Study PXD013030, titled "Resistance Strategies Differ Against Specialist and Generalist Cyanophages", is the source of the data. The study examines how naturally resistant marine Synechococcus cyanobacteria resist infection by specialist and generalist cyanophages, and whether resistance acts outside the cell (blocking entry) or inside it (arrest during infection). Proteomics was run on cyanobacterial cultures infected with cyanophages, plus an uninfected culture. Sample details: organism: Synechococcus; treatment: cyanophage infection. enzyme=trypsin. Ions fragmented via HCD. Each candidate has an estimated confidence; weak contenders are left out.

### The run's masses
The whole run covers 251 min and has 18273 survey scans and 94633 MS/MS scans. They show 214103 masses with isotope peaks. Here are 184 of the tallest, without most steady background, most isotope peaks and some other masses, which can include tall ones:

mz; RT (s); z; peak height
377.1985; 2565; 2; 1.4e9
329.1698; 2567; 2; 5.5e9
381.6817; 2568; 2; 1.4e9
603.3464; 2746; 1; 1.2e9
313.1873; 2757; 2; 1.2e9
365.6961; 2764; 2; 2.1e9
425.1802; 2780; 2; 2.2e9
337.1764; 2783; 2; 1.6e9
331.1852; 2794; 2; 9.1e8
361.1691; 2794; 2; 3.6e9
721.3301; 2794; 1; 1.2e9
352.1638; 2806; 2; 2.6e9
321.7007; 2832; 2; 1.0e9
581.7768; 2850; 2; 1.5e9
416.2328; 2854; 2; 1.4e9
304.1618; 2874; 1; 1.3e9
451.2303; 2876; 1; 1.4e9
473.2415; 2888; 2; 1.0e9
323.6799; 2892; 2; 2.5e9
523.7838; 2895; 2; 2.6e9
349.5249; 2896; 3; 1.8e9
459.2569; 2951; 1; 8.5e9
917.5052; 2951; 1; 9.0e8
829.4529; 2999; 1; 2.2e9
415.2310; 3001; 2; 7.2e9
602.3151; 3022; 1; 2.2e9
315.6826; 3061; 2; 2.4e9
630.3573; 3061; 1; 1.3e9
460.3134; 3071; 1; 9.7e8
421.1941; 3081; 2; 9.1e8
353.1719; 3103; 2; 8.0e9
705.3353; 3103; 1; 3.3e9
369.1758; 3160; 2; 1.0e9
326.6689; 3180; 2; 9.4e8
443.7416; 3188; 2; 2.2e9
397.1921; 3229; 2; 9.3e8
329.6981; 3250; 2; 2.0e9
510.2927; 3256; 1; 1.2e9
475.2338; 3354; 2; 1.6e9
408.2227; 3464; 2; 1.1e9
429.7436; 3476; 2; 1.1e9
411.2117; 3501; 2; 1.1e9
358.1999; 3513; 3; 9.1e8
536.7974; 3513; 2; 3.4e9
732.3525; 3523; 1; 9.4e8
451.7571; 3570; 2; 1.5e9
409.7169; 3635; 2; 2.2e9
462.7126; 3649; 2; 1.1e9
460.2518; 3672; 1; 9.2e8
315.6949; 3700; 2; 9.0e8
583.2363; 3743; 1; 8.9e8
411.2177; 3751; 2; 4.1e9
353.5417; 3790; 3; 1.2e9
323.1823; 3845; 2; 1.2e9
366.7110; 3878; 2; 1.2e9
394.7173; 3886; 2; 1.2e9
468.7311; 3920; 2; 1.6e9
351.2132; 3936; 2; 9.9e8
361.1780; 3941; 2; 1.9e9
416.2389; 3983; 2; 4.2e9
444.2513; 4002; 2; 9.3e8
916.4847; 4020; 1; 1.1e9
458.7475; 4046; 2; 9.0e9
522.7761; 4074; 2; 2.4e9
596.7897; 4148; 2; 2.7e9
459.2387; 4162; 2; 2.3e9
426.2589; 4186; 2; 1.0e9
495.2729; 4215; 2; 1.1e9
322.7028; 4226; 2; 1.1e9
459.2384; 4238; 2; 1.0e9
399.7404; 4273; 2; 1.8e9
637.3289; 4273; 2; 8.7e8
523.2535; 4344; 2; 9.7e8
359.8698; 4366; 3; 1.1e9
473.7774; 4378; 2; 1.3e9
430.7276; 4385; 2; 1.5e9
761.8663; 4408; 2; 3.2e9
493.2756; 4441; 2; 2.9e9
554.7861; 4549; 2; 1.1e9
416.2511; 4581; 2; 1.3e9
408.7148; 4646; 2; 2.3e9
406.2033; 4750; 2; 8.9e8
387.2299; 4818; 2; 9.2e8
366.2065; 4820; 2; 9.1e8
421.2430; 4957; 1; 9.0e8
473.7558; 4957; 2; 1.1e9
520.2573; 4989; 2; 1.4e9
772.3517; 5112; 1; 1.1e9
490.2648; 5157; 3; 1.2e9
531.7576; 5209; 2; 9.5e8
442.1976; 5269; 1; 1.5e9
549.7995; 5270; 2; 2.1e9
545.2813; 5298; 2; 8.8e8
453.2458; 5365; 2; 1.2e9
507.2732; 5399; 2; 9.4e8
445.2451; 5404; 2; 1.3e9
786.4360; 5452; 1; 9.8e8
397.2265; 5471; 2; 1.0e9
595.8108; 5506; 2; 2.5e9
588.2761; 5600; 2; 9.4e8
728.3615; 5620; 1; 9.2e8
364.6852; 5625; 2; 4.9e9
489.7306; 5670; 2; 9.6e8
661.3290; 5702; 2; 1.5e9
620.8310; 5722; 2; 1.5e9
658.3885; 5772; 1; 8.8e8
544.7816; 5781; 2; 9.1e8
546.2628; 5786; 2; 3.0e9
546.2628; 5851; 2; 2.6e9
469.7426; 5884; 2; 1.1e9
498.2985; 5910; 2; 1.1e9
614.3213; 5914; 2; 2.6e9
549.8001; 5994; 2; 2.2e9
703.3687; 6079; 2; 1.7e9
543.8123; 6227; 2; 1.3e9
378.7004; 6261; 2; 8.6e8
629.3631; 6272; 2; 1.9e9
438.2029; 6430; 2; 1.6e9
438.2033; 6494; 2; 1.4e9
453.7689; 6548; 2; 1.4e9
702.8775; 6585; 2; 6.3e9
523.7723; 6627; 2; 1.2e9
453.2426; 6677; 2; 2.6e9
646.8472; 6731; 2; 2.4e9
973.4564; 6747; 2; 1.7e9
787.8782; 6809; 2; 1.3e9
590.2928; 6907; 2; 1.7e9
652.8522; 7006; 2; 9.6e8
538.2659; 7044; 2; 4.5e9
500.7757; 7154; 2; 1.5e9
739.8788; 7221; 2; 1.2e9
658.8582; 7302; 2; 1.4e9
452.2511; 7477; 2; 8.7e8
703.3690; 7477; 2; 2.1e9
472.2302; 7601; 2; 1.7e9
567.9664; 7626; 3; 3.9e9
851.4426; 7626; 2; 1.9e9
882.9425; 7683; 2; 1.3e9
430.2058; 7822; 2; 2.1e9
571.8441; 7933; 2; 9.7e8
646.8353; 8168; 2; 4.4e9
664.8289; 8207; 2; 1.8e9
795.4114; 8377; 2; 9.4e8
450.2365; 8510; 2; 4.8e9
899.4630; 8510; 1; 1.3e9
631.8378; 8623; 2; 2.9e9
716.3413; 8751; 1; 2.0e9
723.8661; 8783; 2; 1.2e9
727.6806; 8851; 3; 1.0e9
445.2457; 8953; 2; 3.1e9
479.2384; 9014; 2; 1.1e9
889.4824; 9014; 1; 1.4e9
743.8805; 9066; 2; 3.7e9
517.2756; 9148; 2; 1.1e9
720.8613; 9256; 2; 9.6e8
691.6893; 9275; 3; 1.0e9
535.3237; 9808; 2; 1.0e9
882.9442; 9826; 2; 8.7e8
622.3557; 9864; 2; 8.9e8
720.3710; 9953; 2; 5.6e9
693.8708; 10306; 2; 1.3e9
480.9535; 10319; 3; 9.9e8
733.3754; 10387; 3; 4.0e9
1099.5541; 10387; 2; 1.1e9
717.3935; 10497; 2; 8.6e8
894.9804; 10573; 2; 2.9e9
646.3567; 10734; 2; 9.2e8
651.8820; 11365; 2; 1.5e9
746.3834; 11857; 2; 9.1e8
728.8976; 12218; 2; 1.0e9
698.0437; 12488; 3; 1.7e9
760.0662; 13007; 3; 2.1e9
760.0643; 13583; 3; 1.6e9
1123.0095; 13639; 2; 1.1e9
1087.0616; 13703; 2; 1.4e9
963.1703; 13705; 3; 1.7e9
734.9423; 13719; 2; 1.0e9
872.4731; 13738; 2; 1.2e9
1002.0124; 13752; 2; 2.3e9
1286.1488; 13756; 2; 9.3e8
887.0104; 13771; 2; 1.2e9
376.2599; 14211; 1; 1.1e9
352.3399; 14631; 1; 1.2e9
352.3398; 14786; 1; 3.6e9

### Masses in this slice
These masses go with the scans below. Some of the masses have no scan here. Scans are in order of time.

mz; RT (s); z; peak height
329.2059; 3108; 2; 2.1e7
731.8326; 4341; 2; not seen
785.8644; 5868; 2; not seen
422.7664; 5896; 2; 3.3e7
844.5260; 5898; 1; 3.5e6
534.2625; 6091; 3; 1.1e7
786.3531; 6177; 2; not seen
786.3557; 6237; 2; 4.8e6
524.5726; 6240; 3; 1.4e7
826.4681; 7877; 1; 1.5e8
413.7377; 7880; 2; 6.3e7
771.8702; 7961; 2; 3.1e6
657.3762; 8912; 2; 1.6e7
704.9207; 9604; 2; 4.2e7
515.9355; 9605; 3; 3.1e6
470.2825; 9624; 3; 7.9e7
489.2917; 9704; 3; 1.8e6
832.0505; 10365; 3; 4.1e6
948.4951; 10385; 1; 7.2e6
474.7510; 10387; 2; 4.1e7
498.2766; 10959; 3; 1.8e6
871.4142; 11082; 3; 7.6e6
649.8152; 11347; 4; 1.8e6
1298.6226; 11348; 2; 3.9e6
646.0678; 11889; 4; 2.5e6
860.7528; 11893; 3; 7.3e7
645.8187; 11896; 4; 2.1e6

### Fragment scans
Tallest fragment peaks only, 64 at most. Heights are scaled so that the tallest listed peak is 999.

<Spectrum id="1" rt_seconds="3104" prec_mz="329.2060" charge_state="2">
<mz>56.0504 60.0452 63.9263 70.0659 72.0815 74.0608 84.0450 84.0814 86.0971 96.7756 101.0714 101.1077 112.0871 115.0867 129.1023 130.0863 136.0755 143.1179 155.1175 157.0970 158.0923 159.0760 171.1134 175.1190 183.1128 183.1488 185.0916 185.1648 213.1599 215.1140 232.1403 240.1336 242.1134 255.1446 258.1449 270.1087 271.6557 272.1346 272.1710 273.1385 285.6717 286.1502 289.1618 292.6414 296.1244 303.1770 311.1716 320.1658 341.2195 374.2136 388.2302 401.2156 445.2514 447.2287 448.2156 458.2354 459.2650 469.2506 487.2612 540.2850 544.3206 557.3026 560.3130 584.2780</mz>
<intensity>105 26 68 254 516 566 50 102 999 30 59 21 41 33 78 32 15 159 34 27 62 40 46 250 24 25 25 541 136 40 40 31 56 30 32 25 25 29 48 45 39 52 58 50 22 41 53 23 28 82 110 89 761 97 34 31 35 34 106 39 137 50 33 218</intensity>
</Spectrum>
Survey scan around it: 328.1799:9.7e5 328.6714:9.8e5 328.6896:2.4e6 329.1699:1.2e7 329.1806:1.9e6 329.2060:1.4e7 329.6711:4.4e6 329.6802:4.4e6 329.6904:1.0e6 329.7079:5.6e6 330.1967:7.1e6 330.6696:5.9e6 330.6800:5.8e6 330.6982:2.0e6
Marked peaks: 175.12 = y1 +R | 232.14 = y2 +G | 303.18 = y3 +A | 374.21 = y4 +A | 445.25 = y5 +A | 544.32 = y6 +V | 213.16 = b2 +IV | 158.09 = y1-NH3 | 215.11 = y2-NH3 | 286.15 = y3-NH3 | 185.16 = a2 | 143.12 = internal VA-CO | 171.11 = internal VA | 72.08 = V immonium | 86.10 = L/I immonium | 112.09 = R-NH3 immonium
Match: IVAAAGR (toss-up) or LVAAAGR (toss-up)

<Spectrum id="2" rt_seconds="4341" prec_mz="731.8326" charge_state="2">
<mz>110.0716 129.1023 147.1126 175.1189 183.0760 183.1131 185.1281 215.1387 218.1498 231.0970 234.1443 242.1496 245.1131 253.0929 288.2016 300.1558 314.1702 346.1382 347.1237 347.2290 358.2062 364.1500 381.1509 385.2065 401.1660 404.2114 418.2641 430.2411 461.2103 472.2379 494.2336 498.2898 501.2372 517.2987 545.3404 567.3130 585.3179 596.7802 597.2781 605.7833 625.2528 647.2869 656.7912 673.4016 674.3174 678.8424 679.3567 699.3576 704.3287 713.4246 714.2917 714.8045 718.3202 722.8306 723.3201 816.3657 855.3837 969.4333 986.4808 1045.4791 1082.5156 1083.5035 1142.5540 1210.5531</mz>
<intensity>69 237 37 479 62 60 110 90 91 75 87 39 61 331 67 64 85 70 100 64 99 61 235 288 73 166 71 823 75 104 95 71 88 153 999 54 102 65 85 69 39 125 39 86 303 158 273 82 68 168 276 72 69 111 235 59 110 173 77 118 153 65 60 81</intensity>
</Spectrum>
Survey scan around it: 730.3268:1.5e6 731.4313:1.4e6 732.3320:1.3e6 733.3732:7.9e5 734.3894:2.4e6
Marked peaks: 175.12 = y1 +R | 461.21 = y4 +NGD | 647.29 = y5 +W | 718.32 = y6 +A | 855.38 = y7 +H | 969.43 = y8 +N | 1082.52 = y9 +L | 1210.55 = y10 +Q | 605.78 = y10++ | 674.32 = y11++ +H | 253.09 = b2 +DH | 381.15 = b3 +Q | 494.23 = b4 +L | 816.37 = b7 +NHA | 596.78 = y10-H2O++ | 597.28 = y10-NH3++ | 722.83 = p-H2O++ | 723.32 = p-NH3++ | 110.07 = H immonium
Match: DHQLNHAWNGDR (near certain)

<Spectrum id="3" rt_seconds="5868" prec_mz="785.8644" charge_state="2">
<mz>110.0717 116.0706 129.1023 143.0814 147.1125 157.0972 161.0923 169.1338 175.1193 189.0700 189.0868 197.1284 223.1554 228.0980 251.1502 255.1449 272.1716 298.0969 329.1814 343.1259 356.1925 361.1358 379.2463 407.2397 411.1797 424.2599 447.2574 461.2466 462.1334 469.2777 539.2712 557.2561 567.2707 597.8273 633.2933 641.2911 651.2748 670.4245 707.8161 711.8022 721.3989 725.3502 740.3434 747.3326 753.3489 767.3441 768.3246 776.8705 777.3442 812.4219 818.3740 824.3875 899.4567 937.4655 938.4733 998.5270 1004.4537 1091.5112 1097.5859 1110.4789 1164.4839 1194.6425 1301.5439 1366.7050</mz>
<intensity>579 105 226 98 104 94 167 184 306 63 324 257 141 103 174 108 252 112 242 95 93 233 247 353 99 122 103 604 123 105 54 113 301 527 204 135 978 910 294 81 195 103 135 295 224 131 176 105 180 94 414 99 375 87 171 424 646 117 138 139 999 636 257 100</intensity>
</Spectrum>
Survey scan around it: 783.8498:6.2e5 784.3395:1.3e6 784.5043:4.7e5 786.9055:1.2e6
Marked peaks: 175.12 = y1 +R | 461.25 = y4 +GTQ | 633.29 = y6 +GD | 747.33 = y7 +N | 818.37 = y8 +A | 1004.45 = y9 +W | 1164.48 = y10 +C(cam) | 1301.54 = y11 +H | 651.27 = y11++ | 707.82 = y12++ +L | 157.10 = b2 +GV | 407.24 = b4 +LH | 567.27 = b5 +C(cam) | 753.35 = b6 +W | 824.39 = b7 +A | 1110.48 = b10 +NGD | 129.10 = a2 | 379.25 = a4 | 539.27 = a5 | 725.35 = a6 | 777.34 = p-NH3++ | 223.16 = internal LH-CO | 251.15 = internal LH | 298.10 = internal HC(cam) | 411.18 = internal LHC(cam) | 110.07 = H immonium
Match: GVLHC(cam)WANGDGTQR (near certain)

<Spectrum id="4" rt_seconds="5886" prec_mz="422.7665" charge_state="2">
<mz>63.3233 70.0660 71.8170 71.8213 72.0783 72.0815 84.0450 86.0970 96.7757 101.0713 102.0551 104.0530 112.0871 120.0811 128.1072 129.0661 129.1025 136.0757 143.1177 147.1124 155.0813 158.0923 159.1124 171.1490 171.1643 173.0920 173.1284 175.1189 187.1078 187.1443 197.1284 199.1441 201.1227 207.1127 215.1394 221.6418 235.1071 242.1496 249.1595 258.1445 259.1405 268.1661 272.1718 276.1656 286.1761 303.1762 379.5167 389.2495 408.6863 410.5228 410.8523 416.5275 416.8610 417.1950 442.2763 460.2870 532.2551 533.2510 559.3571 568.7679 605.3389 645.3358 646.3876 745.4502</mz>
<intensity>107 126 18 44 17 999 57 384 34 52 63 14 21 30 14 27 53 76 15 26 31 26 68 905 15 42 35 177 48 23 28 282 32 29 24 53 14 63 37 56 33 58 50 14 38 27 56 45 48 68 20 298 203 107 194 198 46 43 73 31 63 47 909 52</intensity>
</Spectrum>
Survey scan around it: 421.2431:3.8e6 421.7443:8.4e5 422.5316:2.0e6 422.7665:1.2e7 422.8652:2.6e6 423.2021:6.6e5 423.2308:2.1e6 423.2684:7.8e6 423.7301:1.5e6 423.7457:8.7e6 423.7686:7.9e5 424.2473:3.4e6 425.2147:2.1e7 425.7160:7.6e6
Marked peaks: 175.12 = y1 +R | 276.17 = y2 +T | 389.25 = y3 +L | 460.29 = y4 +A | 559.36 = y5 +V | 646.39 = y6 +S | 745.45 = y7 +V | 199.14 = b2 +VV | 286.18 = b3 +S | 158.09 = y1-NH3 | 259.14 = y2-NH3 | 442.28 = y4-H2O | 221.64 = y4-H2O++ | 268.17 = b3-H2O | 171.15 = a2 | 159.11 = internal VS-CO | 187.11 = internal VS | 187.14 = internal LT-CO | 197.13 = internal LT-H2O | 215.14 = internal LT | 258.14 = internal SVA | 72.08 = V immonium | 86.10 = L/I immonium | 112.09 = R-NH3 immonium
Match: VVSVALTR (near certain)

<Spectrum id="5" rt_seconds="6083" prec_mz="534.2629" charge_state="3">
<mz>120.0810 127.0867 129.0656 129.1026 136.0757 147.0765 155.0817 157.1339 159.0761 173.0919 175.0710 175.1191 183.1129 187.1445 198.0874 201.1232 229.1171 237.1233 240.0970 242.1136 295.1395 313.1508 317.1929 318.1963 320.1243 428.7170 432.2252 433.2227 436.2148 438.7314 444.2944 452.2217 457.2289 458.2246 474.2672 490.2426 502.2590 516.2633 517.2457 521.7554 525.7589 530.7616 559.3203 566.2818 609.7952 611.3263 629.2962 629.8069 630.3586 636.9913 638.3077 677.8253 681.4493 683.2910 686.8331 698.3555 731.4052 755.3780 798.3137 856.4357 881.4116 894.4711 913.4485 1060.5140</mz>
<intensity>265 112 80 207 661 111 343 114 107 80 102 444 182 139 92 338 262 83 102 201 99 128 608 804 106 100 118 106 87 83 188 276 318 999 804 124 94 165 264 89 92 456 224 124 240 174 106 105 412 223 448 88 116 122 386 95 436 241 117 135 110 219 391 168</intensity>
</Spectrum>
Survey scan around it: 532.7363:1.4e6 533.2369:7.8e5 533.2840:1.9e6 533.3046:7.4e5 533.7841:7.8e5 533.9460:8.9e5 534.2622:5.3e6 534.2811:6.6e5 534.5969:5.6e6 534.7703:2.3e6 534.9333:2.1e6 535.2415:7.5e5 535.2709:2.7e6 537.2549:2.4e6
Marked peaks: 175.12 = y1 +R | 474.27 = y4 +PTT | 611.33 = y5 +H | 698.36 = y6 +S | 755.38 = y7 +G | 428.72 = y8++ +T | 913.45 = y9 +G | 457.23 = y9++ | 1060.51 = y10 +F | 530.76 = y10++ | 566.28 = y11++ +A | 609.80 = y12++ +S | 638.31 = y13++ +G | 686.83 = y14++ +P | 458.22 = y14+++ | 229.12 = b2 +ID | 521.76 = y10-H2O++ | 629.30 = y13-H2O++ | 677.83 = y14-H2O++ | 201.12 = a2 | 127.09 = internal PG-CO | 155.08 = internal PG | 159.08 = internal SA | 242.11 = internal PGS | 313.15 = internal PGSA | 120.08 = F immonium
Match: IDPGSAFGTGSHPTTR (near certain)

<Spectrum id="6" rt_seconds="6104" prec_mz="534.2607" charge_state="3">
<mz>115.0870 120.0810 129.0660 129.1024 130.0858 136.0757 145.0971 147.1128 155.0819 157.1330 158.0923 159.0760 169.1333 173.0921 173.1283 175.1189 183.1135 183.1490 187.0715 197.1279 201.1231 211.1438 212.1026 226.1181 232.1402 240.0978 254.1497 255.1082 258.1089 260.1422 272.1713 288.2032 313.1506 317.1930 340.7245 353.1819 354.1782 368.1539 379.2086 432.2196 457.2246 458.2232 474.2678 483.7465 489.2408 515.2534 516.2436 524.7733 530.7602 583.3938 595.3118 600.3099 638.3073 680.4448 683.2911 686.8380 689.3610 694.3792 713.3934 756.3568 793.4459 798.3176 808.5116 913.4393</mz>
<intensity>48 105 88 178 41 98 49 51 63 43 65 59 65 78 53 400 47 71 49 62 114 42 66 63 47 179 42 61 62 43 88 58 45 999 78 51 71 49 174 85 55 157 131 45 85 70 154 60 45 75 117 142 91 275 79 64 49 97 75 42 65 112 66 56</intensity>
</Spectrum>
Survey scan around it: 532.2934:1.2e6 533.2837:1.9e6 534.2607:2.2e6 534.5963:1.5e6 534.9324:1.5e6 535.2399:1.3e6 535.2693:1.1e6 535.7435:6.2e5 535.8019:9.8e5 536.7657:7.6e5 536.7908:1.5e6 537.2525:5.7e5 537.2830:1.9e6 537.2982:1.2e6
Same precursor as scan 5 and at about the same time. Shared peaks include scan 5's y1, y4, y9, y9++, y10++, y13++, y14++ and y14+++.
Marked peaks: 175.12 = y1 +R | 474.27 = y4 +PTT | 913.44 = y9 | 457.22 = y9++ | 530.76 = y10++ +F | 638.31 = y13++ +GSA | 686.84 = y14++ +P | 458.22 = y14+++ | 158.09 = y1-NH3 | 201.12 = a2 | 120.08 = F immonium
Match: IDPGSAFGTGSHPTTR (very likely)

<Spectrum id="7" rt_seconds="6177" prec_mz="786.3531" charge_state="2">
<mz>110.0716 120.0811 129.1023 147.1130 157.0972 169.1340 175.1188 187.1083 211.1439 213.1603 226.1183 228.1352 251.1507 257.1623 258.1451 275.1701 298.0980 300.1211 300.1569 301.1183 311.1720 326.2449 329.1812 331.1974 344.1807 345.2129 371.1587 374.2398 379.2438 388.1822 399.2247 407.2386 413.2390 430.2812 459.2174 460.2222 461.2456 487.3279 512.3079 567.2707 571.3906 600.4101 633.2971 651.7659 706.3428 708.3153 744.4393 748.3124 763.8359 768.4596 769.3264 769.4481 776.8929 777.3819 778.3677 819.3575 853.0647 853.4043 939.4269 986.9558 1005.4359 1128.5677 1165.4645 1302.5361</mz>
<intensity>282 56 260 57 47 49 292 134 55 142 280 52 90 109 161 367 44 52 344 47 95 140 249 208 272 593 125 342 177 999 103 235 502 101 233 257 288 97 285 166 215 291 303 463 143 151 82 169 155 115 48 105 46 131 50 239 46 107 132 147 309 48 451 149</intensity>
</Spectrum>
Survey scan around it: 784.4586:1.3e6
Compared with scan 3, this peptide measures about 0.98 Da heavier. Shared peaks include that scan's b2, b4, b5, y1, y4 and y6. Moved by the same mass: that scan's y7 to 748.31, y8 to 819.36, y9 to 1005.44, y10 to 1165.46, y11 to 1302.54.
Marked peaks: 175.12 = y1 +R | 461.25 = y4 +GTQ | 633.30 = y6 +GD | 748.31 = y7 +N(deam) | 819.36 = y8 +A | 1005.44 = y9 +W | 1165.46 = y10 +C(cam) | 1302.54 = y11 +H | 651.77 = y11++ | 708.32 = y12++ +L | 157.10 = b2 +GV | 407.24 = b4 +LH | 567.27 = b5 +C(cam) | 129.10 = a2 | 379.24 = a4 | 110.07 = H immonium
Match: GVLHC(cam)WAN(deam)GDGTQR (near certain)

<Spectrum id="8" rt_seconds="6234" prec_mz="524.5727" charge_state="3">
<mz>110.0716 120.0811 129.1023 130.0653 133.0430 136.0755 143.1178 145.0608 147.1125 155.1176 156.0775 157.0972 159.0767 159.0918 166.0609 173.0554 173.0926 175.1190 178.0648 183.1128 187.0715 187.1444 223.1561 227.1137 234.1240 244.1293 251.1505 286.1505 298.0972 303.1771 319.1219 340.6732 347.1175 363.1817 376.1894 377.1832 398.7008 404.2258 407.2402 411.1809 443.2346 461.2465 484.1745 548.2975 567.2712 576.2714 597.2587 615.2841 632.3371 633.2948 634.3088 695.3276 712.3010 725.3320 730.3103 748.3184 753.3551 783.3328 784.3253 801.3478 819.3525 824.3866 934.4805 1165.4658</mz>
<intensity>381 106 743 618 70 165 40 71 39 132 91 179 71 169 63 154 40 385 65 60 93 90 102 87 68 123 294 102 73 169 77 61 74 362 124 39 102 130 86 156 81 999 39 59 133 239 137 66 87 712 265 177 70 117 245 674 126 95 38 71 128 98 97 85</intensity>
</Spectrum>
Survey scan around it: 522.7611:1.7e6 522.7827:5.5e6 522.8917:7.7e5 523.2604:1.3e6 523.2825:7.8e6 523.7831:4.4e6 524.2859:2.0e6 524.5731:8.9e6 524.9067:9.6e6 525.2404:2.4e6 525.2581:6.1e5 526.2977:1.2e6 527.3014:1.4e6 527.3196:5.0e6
The same neutral mass as scan 7, at another charge. The peaks in common include scan 7's b4, b5, y1, y4, y6, y7, y8 and y10.
Marked peaks: 175.12 = y1 +R | 303.18 = y2 +Q | 404.23 = y3 +T | 461.25 = y4 +G | 576.27 = y5 +D | 633.29 = y6 +G | 748.32 = y7 +N(deam) | 819.35 = y8 +A | 1165.47 = y10 +C(cam)W | 157.10 = b2 +GV | 407.24 = b4 +LH | 567.27 = b5 +C(cam) | 753.36 = b6 +W | 824.39 = b7 +A | 286.15 = y2-NH3 | 443.23 = y4-H2O | 615.28 = y6-H2O | 730.31 = y7-H2O | 801.35 = y8-H2O | 129.10 = a2 | 145.06 = internal N(deam)G-CO | 159.08 = internal GT | 173.06 = internal N(deam)G | 187.07 = internal AN(deam) | 223.16 = internal LH-CO | 251.15 = internal LH | 298.10 = internal HC(cam) | 319.12 = internal C(cam)W-CO | 347.12 = internal C(cam)W | 411.18 = internal LHC(cam) | 484.17 = internal HC(cam)W | 597.26 = internal LHC(cam)W | 110.07 = H immonium | 133.04 = C(cam) immonium | 159.09 = W immonium
Match: GVLHC(cam)WAN(deam)GDGTQR (near certain)

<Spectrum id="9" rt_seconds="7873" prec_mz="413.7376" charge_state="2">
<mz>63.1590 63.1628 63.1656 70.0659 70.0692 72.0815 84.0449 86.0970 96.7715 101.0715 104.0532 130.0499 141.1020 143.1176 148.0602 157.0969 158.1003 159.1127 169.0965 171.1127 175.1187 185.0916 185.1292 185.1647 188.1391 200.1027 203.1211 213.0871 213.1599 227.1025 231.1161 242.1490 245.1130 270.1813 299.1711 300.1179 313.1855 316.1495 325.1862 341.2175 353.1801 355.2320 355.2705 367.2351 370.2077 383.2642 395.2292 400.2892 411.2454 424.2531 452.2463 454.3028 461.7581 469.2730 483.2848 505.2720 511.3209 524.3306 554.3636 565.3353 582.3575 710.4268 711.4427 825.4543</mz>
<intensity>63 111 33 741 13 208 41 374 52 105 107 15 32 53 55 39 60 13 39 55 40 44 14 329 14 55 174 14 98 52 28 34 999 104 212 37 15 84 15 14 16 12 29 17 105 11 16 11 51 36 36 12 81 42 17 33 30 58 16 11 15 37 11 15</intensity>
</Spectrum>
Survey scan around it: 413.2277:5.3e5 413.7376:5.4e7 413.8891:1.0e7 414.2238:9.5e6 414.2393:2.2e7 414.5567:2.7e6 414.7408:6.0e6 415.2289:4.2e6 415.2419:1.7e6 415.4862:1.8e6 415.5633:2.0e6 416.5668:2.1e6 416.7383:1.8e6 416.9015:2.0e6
Marked peaks: 148.06 = y1 +E | 245.11 = y2 +P | 316.15 = y3 +A | 242.15 = b2 +LQ | 355.23 = b3 +L | 454.30 = b4 +V | 511.32 = b5 +G | 582.36 = b6 +A | 130.05 = y1-H2O | 227.10 = y2-H2O | 565.34 = b6-NH3 | 554.36 = a6 | 141.10 = internal AP-CO | 157.10 = internal VG | 169.10 = internal AP | 185.16 = internal LV-CO | 213.16 = internal LV | 270.18 = internal LVG | 325.19 = internal VGAP | 341.22 = internal QLV | 70.07 = P immonium | 72.08 = V immonium | 84.04 = E-H2O immonium | 86.10 = L/I immonium | 101.07 = Q immonium
Match: LQLVGAPE (near certain)

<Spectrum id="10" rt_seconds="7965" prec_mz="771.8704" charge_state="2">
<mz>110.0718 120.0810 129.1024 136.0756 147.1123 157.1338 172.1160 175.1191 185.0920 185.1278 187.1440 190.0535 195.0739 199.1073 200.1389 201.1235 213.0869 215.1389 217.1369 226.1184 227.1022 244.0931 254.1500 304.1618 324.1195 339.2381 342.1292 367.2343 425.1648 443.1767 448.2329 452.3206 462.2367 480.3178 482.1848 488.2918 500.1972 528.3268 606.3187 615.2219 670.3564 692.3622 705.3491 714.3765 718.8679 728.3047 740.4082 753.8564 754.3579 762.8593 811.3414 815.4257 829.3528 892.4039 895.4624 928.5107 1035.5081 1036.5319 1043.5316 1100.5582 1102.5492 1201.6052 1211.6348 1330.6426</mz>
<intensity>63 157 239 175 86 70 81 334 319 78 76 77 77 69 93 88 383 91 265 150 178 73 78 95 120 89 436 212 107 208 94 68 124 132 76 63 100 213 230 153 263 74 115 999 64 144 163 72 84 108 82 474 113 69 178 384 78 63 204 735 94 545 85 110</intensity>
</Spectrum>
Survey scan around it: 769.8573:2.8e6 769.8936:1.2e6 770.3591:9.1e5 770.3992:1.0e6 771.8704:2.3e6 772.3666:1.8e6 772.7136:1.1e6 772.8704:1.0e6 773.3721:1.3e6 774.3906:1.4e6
Marked peaks: 175.12 = y1 +R | 304.16 = y2 +E | 714.38 = y6 | 815.43 = y7 +T | 928.51 = y8 +L | 1043.53 = y9 +D | 1100.56 = y10 +G | 1201.61 = y11 +T | 1330.64 = y12 +E | 213.09 = b2 +DP | 342.13 = b3 +E | 443.18 = b4 +T | 500.20 = b5 +G | 615.22 = b6 +D | 728.30 = b7 +L | 829.35 = b8 +T | 705.35 = y13-H2O++ | 195.07 = b2-H2O | 324.12 = b3-H2O | 425.16 = b4-H2O | 482.18 = b5-H2O | 811.34 = b8-H2O | 185.09 = a2 | 762.86 = p-H2O++ | 157.13 = internal AI-CO | 185.13 = internal AI | 187.14 = internal LT-CO | 199.11 = internal TP | 215.14 = internal LT | 227.10 = internal PE
Match: DPETGDLTPEAIER (near certain)

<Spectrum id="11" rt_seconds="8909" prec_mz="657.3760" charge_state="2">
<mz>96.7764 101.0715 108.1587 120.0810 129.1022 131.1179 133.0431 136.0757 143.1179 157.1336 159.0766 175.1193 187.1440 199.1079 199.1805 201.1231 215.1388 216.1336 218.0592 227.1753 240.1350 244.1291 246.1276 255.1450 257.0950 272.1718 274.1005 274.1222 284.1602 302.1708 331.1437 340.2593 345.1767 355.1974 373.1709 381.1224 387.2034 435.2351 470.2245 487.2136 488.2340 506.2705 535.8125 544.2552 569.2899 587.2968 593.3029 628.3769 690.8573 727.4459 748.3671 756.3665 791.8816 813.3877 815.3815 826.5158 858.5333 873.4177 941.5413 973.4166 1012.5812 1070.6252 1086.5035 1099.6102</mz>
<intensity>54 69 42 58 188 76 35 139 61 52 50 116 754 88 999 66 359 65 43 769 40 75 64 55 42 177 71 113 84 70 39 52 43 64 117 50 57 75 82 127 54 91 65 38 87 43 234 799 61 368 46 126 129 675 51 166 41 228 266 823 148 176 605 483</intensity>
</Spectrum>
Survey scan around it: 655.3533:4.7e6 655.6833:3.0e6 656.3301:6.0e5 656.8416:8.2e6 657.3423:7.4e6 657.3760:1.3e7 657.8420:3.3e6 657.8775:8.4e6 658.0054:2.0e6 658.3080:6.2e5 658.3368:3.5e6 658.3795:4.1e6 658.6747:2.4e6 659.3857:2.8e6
Marked peaks: 175.12 = y1 +R | 628.38 = y6 | 727.45 = y7 +V | 826.52 = y8 +V | 941.54 = y9 +D | 1012.58 = y10 +A | 1099.61 = y11 +S | 215.14 = b2 +TL | 302.17 = b3 +S | 488.23 = b5 +AD | 284.16 = b3-H2O | 355.20 = b4-H2O | 470.22 = b5-H2O | 569.29 = b6-H2O | 187.14 = a2 | 373.17 = internal SADV
Match: TLSADVVPALTAR (near certain)

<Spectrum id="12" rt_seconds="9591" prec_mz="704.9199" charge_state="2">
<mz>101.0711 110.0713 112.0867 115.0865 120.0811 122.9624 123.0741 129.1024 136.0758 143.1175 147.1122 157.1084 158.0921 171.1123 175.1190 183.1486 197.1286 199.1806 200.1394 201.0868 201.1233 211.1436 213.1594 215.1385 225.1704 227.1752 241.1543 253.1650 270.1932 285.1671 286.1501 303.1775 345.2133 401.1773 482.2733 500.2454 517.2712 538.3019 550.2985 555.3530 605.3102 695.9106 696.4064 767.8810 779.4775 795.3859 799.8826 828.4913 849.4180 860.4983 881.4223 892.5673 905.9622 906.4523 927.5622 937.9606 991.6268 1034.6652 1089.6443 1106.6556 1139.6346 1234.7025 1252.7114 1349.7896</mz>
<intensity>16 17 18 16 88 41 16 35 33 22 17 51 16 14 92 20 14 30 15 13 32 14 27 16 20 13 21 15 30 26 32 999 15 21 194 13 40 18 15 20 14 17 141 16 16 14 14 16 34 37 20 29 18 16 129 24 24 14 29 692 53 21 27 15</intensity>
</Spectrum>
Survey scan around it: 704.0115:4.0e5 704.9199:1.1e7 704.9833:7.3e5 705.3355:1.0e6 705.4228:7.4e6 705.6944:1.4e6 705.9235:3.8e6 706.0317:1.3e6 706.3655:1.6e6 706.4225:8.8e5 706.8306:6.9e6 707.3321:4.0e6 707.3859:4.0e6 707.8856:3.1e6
Marked peaks: 175.12 = y1 +R | 303.18 = y2 +Q | 517.27 = y4 +VD | 828.49 = y7 +VVL | 927.56 = y8 +V | 1139.63 = y10 +PD | 1252.71 = y11 +L | 270.19 = b2 +RL | 482.27 = b4 +PD | 779.48 = b7 +VVV | 892.57 = b8 +L | 991.63 = b9 +V | 1106.66 = b10 +D | 1234.70 = b11 +Q | 157.11 = y1-H2O | 158.09 = y1-NH3 | 285.17 = y2-H2O | 286.15 = y2-NH3 | 401.18 = y3-NH3 | 500.25 = y4-NH3 | 253.17 = b2-NH3 | 1089.64 = b10-NH3 | 695.91 = p-H2O++ | 696.41 = p-NH3++ | 183.15 = internal LP-CO | 211.14 = internal LP | 213.16 = internal VL | 101.07 = Q immonium | 112.09 = R-NH3 immonium
Match: RLPDVVVLVDQR (likely) or RIPDVVVLVDQR (long shot)

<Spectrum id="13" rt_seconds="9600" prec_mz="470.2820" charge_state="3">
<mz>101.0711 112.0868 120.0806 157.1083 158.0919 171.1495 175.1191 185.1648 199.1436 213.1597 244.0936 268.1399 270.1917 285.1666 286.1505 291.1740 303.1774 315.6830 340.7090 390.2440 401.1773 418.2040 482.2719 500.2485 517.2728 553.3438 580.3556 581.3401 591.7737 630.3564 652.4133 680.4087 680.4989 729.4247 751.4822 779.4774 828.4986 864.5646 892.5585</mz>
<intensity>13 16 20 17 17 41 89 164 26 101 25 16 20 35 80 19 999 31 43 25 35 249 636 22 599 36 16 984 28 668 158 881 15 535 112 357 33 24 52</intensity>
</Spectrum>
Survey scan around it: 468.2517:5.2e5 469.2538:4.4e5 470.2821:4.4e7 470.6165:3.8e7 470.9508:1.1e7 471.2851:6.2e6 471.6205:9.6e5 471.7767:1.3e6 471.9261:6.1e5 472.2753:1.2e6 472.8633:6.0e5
Marked peaks: 175.12 = y1 +R | 303.18 = y2 +Q | 418.20 = y3 +D | 517.27 = y4 +V | 630.36 = y5 +L | 315.68 = y5++ | 729.42 = y6 +V | 828.50 = y7 +V | 270.19 = b2 +RL | 482.27 = b4 +PD | 581.34 = b5 +V | 291.17 = b5++ | 680.41 = b6 +V | 340.71 = b6++ | 779.48 = b7 +V | 390.24 = b7++ | 892.56 = b8 +L | 157.11 = y1-H2O | 158.09 = y1-NH3 | 285.17 = y2-H2O | 286.15 = y2-NH3 | 401.18 = y3-NH3 | 500.25 = y4-NH3 | 553.34 = a5 | 652.41 = a6 | 751.48 = a7 | 864.56 = a8 | 171.15 = internal VV-CO | 185.16 = internal VL-CO | 199.14 = internal VV | 213.16 = internal VL | 244.09 = internal DQ | 101.07 = Q immonium | 112.09 = R-NH3 immonium
Match: RLPDVVVLVDQR (likely) or RIPDVVVLVDQR (long shot)

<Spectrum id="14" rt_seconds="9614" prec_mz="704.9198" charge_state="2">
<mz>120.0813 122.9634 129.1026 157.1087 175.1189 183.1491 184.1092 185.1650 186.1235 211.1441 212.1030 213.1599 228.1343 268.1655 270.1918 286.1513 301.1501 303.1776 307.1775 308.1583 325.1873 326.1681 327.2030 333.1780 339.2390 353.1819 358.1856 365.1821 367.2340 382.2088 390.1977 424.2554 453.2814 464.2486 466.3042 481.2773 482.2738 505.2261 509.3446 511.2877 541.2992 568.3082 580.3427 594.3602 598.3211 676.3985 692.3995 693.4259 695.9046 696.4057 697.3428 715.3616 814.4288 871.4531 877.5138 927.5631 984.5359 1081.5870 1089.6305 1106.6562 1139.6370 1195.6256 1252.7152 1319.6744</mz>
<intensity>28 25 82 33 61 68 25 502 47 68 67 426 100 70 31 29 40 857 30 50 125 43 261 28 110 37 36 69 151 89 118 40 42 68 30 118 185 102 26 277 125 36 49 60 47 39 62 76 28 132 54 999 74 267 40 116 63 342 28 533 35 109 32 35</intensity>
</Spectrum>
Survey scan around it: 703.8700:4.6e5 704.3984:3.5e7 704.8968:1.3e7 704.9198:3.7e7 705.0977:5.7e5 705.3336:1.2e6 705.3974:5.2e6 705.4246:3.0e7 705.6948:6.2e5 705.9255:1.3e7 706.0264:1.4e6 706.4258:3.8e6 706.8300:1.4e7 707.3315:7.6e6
Marked peaks: 175.12 = y1 +R | 303.18 = y2 +Q | 927.56 = y8 | 1139.64 = y10 +PD | 1252.72 = y11 +L | 270.19 = b2 +RL | 482.27 = b4 +PD | 1106.66 = b10 | 157.11 = y1-H2O | 286.15 = y2-NH3 | 1089.63 = b10-NH3 | 695.90 = p-H2O++ | 696.41 = p-NH3++ | 326.17 = internal LPD
Match: RLPDVVVLVDQR (toss-up) or RIPDVVVLVDQR (long shot)

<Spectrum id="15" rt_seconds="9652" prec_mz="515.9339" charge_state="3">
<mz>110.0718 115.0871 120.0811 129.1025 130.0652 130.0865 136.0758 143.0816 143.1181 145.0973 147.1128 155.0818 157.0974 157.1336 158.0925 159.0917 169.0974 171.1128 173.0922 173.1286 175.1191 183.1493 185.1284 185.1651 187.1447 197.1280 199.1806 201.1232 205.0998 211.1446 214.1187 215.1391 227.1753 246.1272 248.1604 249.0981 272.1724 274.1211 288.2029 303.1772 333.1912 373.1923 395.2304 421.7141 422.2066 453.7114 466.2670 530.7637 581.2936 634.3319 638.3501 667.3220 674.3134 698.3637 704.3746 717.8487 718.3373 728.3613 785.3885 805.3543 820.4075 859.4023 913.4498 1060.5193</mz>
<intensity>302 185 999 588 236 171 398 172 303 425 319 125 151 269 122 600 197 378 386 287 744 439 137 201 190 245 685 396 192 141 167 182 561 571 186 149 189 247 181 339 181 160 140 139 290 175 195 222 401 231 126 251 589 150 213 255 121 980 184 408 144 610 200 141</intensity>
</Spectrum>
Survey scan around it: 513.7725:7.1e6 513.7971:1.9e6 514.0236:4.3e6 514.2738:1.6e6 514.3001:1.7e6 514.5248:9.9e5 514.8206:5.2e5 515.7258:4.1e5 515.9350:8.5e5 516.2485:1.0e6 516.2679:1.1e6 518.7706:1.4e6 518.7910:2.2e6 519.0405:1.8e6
Marked peaks: 175.12 = y1 +R | 698.36 = y6 | 785.39 = y7 +S | 913.45 = y9 +GA | 1060.52 = y10 +F | 530.76 = y10++ | 274.12 = b2 +C(cam)L | 373.19 = b3 +V | 158.09 = y1-NH3 | 246.13 = a2 | 110.07 = H immonium | 120.08 = F immonium
Match: C(cam)LVIFGASGDLTHR (toss-up) or C(cam)IVIFGASGDLTHR (toss-up)

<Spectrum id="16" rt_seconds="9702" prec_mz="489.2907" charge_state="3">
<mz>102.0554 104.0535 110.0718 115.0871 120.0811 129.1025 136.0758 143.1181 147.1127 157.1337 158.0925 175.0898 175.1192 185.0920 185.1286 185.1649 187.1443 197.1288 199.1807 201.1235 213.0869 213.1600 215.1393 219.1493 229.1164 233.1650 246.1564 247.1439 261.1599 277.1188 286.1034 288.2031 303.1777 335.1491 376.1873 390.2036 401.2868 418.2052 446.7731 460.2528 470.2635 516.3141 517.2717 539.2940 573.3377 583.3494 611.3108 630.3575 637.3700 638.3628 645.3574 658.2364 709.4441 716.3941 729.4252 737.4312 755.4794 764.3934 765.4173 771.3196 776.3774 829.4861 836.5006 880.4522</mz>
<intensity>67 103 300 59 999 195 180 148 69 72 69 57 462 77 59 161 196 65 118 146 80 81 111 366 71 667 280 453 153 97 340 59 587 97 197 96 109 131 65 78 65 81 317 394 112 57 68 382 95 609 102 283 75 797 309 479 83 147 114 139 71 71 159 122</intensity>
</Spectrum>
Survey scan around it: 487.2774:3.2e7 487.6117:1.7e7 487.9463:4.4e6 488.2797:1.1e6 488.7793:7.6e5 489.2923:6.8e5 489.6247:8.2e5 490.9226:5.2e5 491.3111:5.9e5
Marked peaks: 175.12 = y1 +R | 303.18 = y2 +Q | 418.21 = y3 +D | 517.27 = y4 +V | 630.36 = y5 +L | 729.43 = y6 +V | 539.29 = b4 | 638.36 = b5 +V | 737.43 = b6 +V | 836.50 = b7 +V | 158.09 = y1-NH3 | 516.31 = b9-NH3++ | 573.34 = b10-H2O++ | 637.37 = b11-H2O++
Match: (cam)-RLPDVVVLVDQR (toss-up) or (cam)-RIPDVVVLVDQR (long shot)

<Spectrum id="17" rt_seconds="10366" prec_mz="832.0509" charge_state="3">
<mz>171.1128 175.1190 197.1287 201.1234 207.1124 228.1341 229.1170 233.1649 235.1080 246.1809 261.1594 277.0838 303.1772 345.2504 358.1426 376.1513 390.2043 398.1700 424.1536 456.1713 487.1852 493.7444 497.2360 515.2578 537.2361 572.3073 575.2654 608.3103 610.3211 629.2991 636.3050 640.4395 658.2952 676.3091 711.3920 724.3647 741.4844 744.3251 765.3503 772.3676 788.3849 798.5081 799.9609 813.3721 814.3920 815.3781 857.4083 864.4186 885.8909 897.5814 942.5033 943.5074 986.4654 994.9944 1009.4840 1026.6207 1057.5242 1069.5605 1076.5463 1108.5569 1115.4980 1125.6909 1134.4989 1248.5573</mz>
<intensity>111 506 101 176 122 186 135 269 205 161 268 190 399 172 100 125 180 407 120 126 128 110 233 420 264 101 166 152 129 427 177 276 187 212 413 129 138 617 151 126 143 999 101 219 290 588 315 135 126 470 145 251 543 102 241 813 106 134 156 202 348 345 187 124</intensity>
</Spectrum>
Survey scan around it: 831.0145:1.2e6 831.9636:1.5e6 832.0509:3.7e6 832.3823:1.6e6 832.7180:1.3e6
Marked peaks: 175.12 = y1 +R | 303.18 = y2 +Q | 515.26 = y4 +PD | 629.30 = y5 +N | 744.33 = y6 +D | 857.41 = y7 +I | 1115.50 = y9 +EE | 885.89 = y15++ | 235.11 = b2 +AY | 398.17 = b3 +Y | 497.24 = b4 +V | 610.32 = b5 +L | 724.36 = b6 +N | 207.11 = a2
Match: AYYVLNPND(me)ESVEEIDNPDQR (toss-up) or AYYVLNPNDE(me)SVEEIDNPDQR (long shot)

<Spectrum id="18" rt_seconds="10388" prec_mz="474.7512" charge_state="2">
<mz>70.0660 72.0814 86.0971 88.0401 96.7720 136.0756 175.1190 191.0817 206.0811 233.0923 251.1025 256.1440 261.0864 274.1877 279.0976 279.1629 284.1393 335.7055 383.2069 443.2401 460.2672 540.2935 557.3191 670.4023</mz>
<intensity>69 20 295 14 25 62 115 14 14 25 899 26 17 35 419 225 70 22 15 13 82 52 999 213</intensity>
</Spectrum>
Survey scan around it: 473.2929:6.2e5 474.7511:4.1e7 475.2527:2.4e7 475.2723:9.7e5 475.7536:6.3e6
Marked peaks: 175.12 = y1 +R | 274.19 = y2 +V | 460.27 = y3 +W | 557.32 = y4 +P | 279.16 = y4++ | 670.40 = y5 +L | 335.71 = y5++ | 279.10 = b2 +DY | 443.24 = y3-NH3 | 540.29 = y4-NH3 | 261.09 = b2-H2O | 88.04 = a1 | 251.10 = a2 | 256.14 = internal PW-CO | 284.14 = internal PW | 383.21 = internal PWV | 70.07 = P immonium | 72.08 = V immonium | 86.10 = L/I immonium | 136.08 = Y immonium
Match: DYLPWVR (near certain)

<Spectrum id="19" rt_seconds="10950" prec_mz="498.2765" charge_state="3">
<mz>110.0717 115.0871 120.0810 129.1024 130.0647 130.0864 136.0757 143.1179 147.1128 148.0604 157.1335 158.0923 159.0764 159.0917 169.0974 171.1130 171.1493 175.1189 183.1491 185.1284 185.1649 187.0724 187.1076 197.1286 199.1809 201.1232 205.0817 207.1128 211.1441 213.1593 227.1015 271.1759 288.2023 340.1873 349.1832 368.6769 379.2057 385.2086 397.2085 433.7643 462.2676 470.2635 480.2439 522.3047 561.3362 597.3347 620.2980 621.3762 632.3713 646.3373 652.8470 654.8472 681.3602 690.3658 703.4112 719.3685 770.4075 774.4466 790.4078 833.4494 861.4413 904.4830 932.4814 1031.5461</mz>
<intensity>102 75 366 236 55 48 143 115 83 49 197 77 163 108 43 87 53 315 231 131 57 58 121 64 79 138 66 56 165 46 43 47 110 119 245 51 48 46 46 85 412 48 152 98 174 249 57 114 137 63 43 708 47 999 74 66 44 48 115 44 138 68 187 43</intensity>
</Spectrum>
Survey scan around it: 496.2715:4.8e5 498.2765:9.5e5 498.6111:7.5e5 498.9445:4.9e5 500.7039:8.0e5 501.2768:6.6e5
Marked peaks: 175.12 = y1 +R | 349.18 = y3 +SS | 462.27 = y4 +L | 561.34 = y5 +V | 632.37 = y6 +A | 703.41 = y7 +A | 774.45 = y8 +A | 654.85 = y13++ | 690.37 = y14++ +A | 185.13 = b2 +IA | 620.30 = b6 | 719.37 = b7 +V | 790.41 = b8 +A | 861.44 = b9 +A | 932.48 = b10 +A | 1031.55 = b11 +V | 158.09 = y1-NH3 | 646.34 = y13-NH3++ | 681.36 = y14-H2O++ | 157.13 = a2 | 833.45 = a9 | 904.48 = a10 | 143.12 = internal VA-CO | 171.11 = internal VA | 185.16 = internal LV-CO | 201.12 = internal LS | 213.16 = internal LV
Match: IADNALVAAAVLSSR with a sodium ion in place of a proton (+21.982 Da); the site is not settled (very likely)

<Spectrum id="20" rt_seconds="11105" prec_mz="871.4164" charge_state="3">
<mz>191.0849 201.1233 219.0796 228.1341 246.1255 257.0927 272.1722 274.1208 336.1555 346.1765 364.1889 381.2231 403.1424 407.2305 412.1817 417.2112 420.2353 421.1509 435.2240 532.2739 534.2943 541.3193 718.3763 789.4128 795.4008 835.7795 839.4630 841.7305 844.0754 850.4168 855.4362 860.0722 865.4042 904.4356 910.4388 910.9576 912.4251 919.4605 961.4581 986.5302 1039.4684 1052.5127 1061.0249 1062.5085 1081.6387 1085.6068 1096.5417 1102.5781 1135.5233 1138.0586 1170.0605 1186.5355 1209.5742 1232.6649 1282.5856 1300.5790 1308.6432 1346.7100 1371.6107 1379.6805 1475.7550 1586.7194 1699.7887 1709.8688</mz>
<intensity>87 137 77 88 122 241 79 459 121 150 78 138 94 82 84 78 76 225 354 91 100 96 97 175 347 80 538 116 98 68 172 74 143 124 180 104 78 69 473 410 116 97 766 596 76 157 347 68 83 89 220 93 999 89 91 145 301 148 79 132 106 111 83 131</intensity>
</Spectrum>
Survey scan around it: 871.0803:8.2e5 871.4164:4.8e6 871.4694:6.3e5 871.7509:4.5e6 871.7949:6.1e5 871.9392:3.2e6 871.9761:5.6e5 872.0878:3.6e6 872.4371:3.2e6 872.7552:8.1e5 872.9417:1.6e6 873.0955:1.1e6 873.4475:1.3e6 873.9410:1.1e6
Marked peaks: 272.17 = y2 +PR | 839.46 = y7 | 420.24 = y7++ | 986.53 = y8 +F | 1085.61 = y9 +V | 1232.66 = y10 +F | 1346.71 = y11 +N | 1475.76 = y12 +E | 1709.87 = y14 +PH | 855.44 = y14++ | 919.46 = y15++ +Q | 1061.02 = y18++ +PAD | 1096.54 = y19++ +A | 1170.06 = y20++ +M(ox) | 274.12 = b2 +AW(ox) | 421.15 = b3 +M(ox) | 534.29 = y9-H2O++ | 910.96 = y15-NH3++ | 1052.51 = y18-NH3++ | 1138.06 = y20-CH4SO++ | 403.14 = b3-H2O | 246.13 = a2 | 865.40 = p-H2O+++ | 191.08 = internal M(ox)A-CO | 219.08 = internal M(ox)A | 412.18 = internal PADQ
Match: AW(ox)M(ox)APADQPHENFVFPEEVLPR (likely)

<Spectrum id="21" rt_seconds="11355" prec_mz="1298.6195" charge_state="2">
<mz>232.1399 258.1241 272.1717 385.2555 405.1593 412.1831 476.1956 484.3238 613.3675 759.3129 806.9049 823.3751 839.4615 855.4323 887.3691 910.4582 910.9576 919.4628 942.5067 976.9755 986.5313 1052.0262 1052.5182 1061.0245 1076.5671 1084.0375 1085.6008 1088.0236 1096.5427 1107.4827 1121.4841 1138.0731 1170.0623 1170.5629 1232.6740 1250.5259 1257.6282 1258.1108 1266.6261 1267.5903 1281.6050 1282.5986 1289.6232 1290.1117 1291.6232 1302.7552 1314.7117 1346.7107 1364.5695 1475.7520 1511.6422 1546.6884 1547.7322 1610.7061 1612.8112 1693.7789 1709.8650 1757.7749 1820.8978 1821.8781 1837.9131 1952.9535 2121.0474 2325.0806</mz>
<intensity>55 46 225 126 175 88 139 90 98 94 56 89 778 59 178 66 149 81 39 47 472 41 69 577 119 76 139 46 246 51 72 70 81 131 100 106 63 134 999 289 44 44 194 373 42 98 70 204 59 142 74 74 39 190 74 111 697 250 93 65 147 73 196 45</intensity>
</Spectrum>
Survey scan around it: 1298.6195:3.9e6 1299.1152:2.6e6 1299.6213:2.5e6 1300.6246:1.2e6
Marked peaks: 272.17 = y2 +PR | 385.26 = y3 +L | 484.32 = y4 +V | 613.37 = y5 +E | 839.46 = y7 +PE | 986.53 = y8 +F | 1085.60 = y9 +V | 1232.67 = y10 +F | 1346.71 = y11 +N | 1475.75 = y12 +E | 1612.81 = y13 +H | 806.90 = y13++ | 1709.87 = y14 +P | 855.43 = y14++ | 1837.91 = y15 +Q | 919.46 = y15++ | 1952.95 = y16 +D | 976.98 = y16++ | 2121.05 = y18 +PA | 1061.02 = y18++ | 1096.54 = y19++ +A | 1170.06 = y20++ +M(ox) | 258.12 = b2 +AW | 405.16 = b3 +M(ox) | 476.20 = b4 +A | 759.31 = b7 +PAD | 887.37 = b8 +Q | 1121.48 = b10 +PH | 1250.53 = b11 +E | 1364.57 = b12 +N | 1511.64 = b13 +F | 1610.71 = b14 +V | 1757.77 = b15 +F | 2325.08 = b20 | 1820.90 = y15-NH3 | 910.46 = y15-H2O++ | 910.96 = y15-NH3++ | 1052.03 = y18-H2O++ | 1052.52 = y18-NH3++ | 1088.02 = y19-NH3++ | 823.38 = b8-CH4SO | 1693.78 = b15-CH4SO | 1266.63 = p-CH4SO++ | 1289.62 = p-H2O++ | 1290.11 = p-NH3++ | 412.18 = internal PADQ | 1170.56 = y20++ isotope
Match: AWM(ox)APADQPHENFVFPEEVLPR (near certain)

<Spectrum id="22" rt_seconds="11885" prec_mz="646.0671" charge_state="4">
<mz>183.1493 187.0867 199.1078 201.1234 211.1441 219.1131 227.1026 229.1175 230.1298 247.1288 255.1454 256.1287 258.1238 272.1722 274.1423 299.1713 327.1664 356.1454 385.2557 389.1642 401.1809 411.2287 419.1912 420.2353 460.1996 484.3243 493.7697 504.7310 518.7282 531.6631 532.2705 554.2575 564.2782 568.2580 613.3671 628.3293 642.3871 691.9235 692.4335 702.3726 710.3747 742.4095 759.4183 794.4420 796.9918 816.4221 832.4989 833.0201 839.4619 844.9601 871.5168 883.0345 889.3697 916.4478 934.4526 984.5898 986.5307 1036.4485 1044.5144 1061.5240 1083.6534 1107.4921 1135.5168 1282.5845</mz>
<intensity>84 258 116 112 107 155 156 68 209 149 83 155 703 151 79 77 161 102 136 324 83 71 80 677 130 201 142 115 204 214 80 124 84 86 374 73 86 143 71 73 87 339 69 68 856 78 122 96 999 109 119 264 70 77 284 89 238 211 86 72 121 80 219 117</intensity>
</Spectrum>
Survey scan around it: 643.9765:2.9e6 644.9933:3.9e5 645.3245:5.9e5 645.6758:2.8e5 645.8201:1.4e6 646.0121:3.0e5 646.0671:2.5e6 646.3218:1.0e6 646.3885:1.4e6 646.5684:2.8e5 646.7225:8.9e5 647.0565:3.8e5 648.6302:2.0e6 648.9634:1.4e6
Marked peaks: 272.17 = y2 +PR | 385.26 = y3 +L | 484.32 = y4 +V | 613.37 = y5 +E | 742.41 = y6 +E | 839.46 = y7 +P | 420.24 = y7++ | 986.53 = y8 +F | 493.77 = y8++ | 258.12 = b2 +AW | 389.16 = b3 +M | 460.20 = b4 +A | 255.15 = y2-NH3 | 411.23 = y7-H2O++ | 230.13 = a2 | 183.15 = internal LP-CO | 199.11 = internal PE-CO | 201.12 = internal EV-CO | 211.14 = internal LP | 227.10 = internal PE | 229.12 = internal EV | 356.15 = internal PEE
Match: AWMAPADQPHENFVFPEEVLPR with an M+1 precursor (very likely)

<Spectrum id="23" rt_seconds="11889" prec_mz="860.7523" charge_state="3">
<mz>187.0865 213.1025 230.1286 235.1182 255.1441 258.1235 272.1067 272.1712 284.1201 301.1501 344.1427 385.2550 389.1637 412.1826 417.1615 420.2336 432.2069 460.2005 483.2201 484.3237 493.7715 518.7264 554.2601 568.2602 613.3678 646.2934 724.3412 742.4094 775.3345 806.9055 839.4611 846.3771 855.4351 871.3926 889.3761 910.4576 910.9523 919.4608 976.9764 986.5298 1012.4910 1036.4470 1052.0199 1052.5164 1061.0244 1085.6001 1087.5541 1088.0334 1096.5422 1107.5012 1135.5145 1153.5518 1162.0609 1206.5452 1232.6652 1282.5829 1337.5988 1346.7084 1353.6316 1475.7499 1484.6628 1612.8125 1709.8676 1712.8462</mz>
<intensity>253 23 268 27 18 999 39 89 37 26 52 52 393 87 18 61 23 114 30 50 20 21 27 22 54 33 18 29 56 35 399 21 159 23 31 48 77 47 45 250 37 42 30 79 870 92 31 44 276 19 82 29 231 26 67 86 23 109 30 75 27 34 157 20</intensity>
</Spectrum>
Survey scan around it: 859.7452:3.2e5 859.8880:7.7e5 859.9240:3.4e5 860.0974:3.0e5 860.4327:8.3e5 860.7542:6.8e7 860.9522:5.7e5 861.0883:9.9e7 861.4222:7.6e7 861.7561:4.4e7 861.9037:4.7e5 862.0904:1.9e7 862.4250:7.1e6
Relative to scan 21, the neutral mass is about 15.99 Da lighter. Recurring here: that scan's y13, y13++, y14, y14++, y15++, y16++, y18++ and y19++. Moved by the same mass, divided by the ion's charge: that scan's b3 to 389.16, b4 to 460.20, y20++ to 1162.06.
Marked peaks: 272.17 = y2 +PR | 385.26 = y3 +L | 484.32 = y4 +V | 613.37 = y5 +E | 742.41 = y6 +E | 839.46 = y7 +P | 420.23 = y7++ | 986.53 = y8 +F | 493.77 = y8++ | 1085.60 = y9 +V | 1232.67 = y10 +F | 1346.71 = y11 +N | 1475.75 = y12 +E | 1612.81 = y13 +H | 806.91 = y13++ | 1709.87 = y14 +P | 855.44 = y14++ | 919.46 = y15++ +Q | 976.98 = y16++ +D | 1012.49 = y17++ +A | 1061.02 = y18++ +P | 1096.54 = y19++ +A | 1162.06 = y20++ +M | 258.12 = b2 +AW | 389.16 = b3 +M | 460.20 = b4 +A | 255.14 = y2-NH3 | 910.46 = y15-H2O++ | 910.95 = y15-NH3++ | 1052.02 = y18-H2O++ | 1052.52 = y18-NH3++ | 1088.03 = y19-NH3++ | 1153.55 = y20-NH3++ | 230.13 = a2 | 432.21 = a4 | 235.12 = internal PH | 412.18 = internal PADQ | 646.29 = internal PADQPH | 724.34 = internal PHENFV
Match: AWMAPADQPHENFVFPEEVLPR (near certain)

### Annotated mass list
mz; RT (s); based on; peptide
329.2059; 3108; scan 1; IVAAAGR (I or L uncertain)
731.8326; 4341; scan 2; DHQLNHAWNGDR
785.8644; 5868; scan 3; GVLHC(cam)WANGDGTQR
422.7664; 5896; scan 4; VVSVALTR
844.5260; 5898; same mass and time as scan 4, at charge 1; VVSVALTR
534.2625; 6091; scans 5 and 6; IDPGSAFGTGSHPTTR
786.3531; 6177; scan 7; GVLHC(cam)WAN(deam)GDGTQR
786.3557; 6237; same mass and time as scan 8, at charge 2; GVLHC(cam)WAN(deam)GDGTQR
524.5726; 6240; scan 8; GVLHC(cam)WAN(deam)GDGTQR
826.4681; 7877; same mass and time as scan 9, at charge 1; LQLVGAPE
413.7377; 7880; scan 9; LQLVGAPE
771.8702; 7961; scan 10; DPETGDLTPEAIER
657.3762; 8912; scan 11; TLSADVVPALTAR
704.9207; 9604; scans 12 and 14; RLPDVVVLVDQR (I or L uncertain)
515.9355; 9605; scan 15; C(cam)LVIFGASGDLTHR (I or L uncertain)
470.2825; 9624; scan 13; RLPDVVVLVDQR (I or L uncertain)
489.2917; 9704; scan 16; (cam)-RLPDVVVLVDQR (uncertain)
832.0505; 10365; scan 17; AYYVLNPND(me)ESVEEIDNPDQR (site uncertain)
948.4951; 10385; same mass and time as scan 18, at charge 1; DYLPWVR
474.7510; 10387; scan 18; DYLPWVR
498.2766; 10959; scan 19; IADNALVAAAVLSSR with a sodium ion in place of a proton (+21.982 Da); the site is not settled
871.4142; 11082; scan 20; AW(ox)M(ox)APADQPHENFVFPEEVLPR (uncertain)
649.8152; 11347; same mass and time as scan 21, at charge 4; AWM(ox)APADQPHENFVFPEEVLPR
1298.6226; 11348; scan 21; AWM(ox)APADQPHENFVFPEEVLPR
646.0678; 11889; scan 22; AWMAPADQPHENFVFPEEVLPR with an M+1 precursor
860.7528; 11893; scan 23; AWMAPADQPHENFVFPEEVLPR
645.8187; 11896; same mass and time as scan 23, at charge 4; AWMAPADQPHENFVFPEEVLPR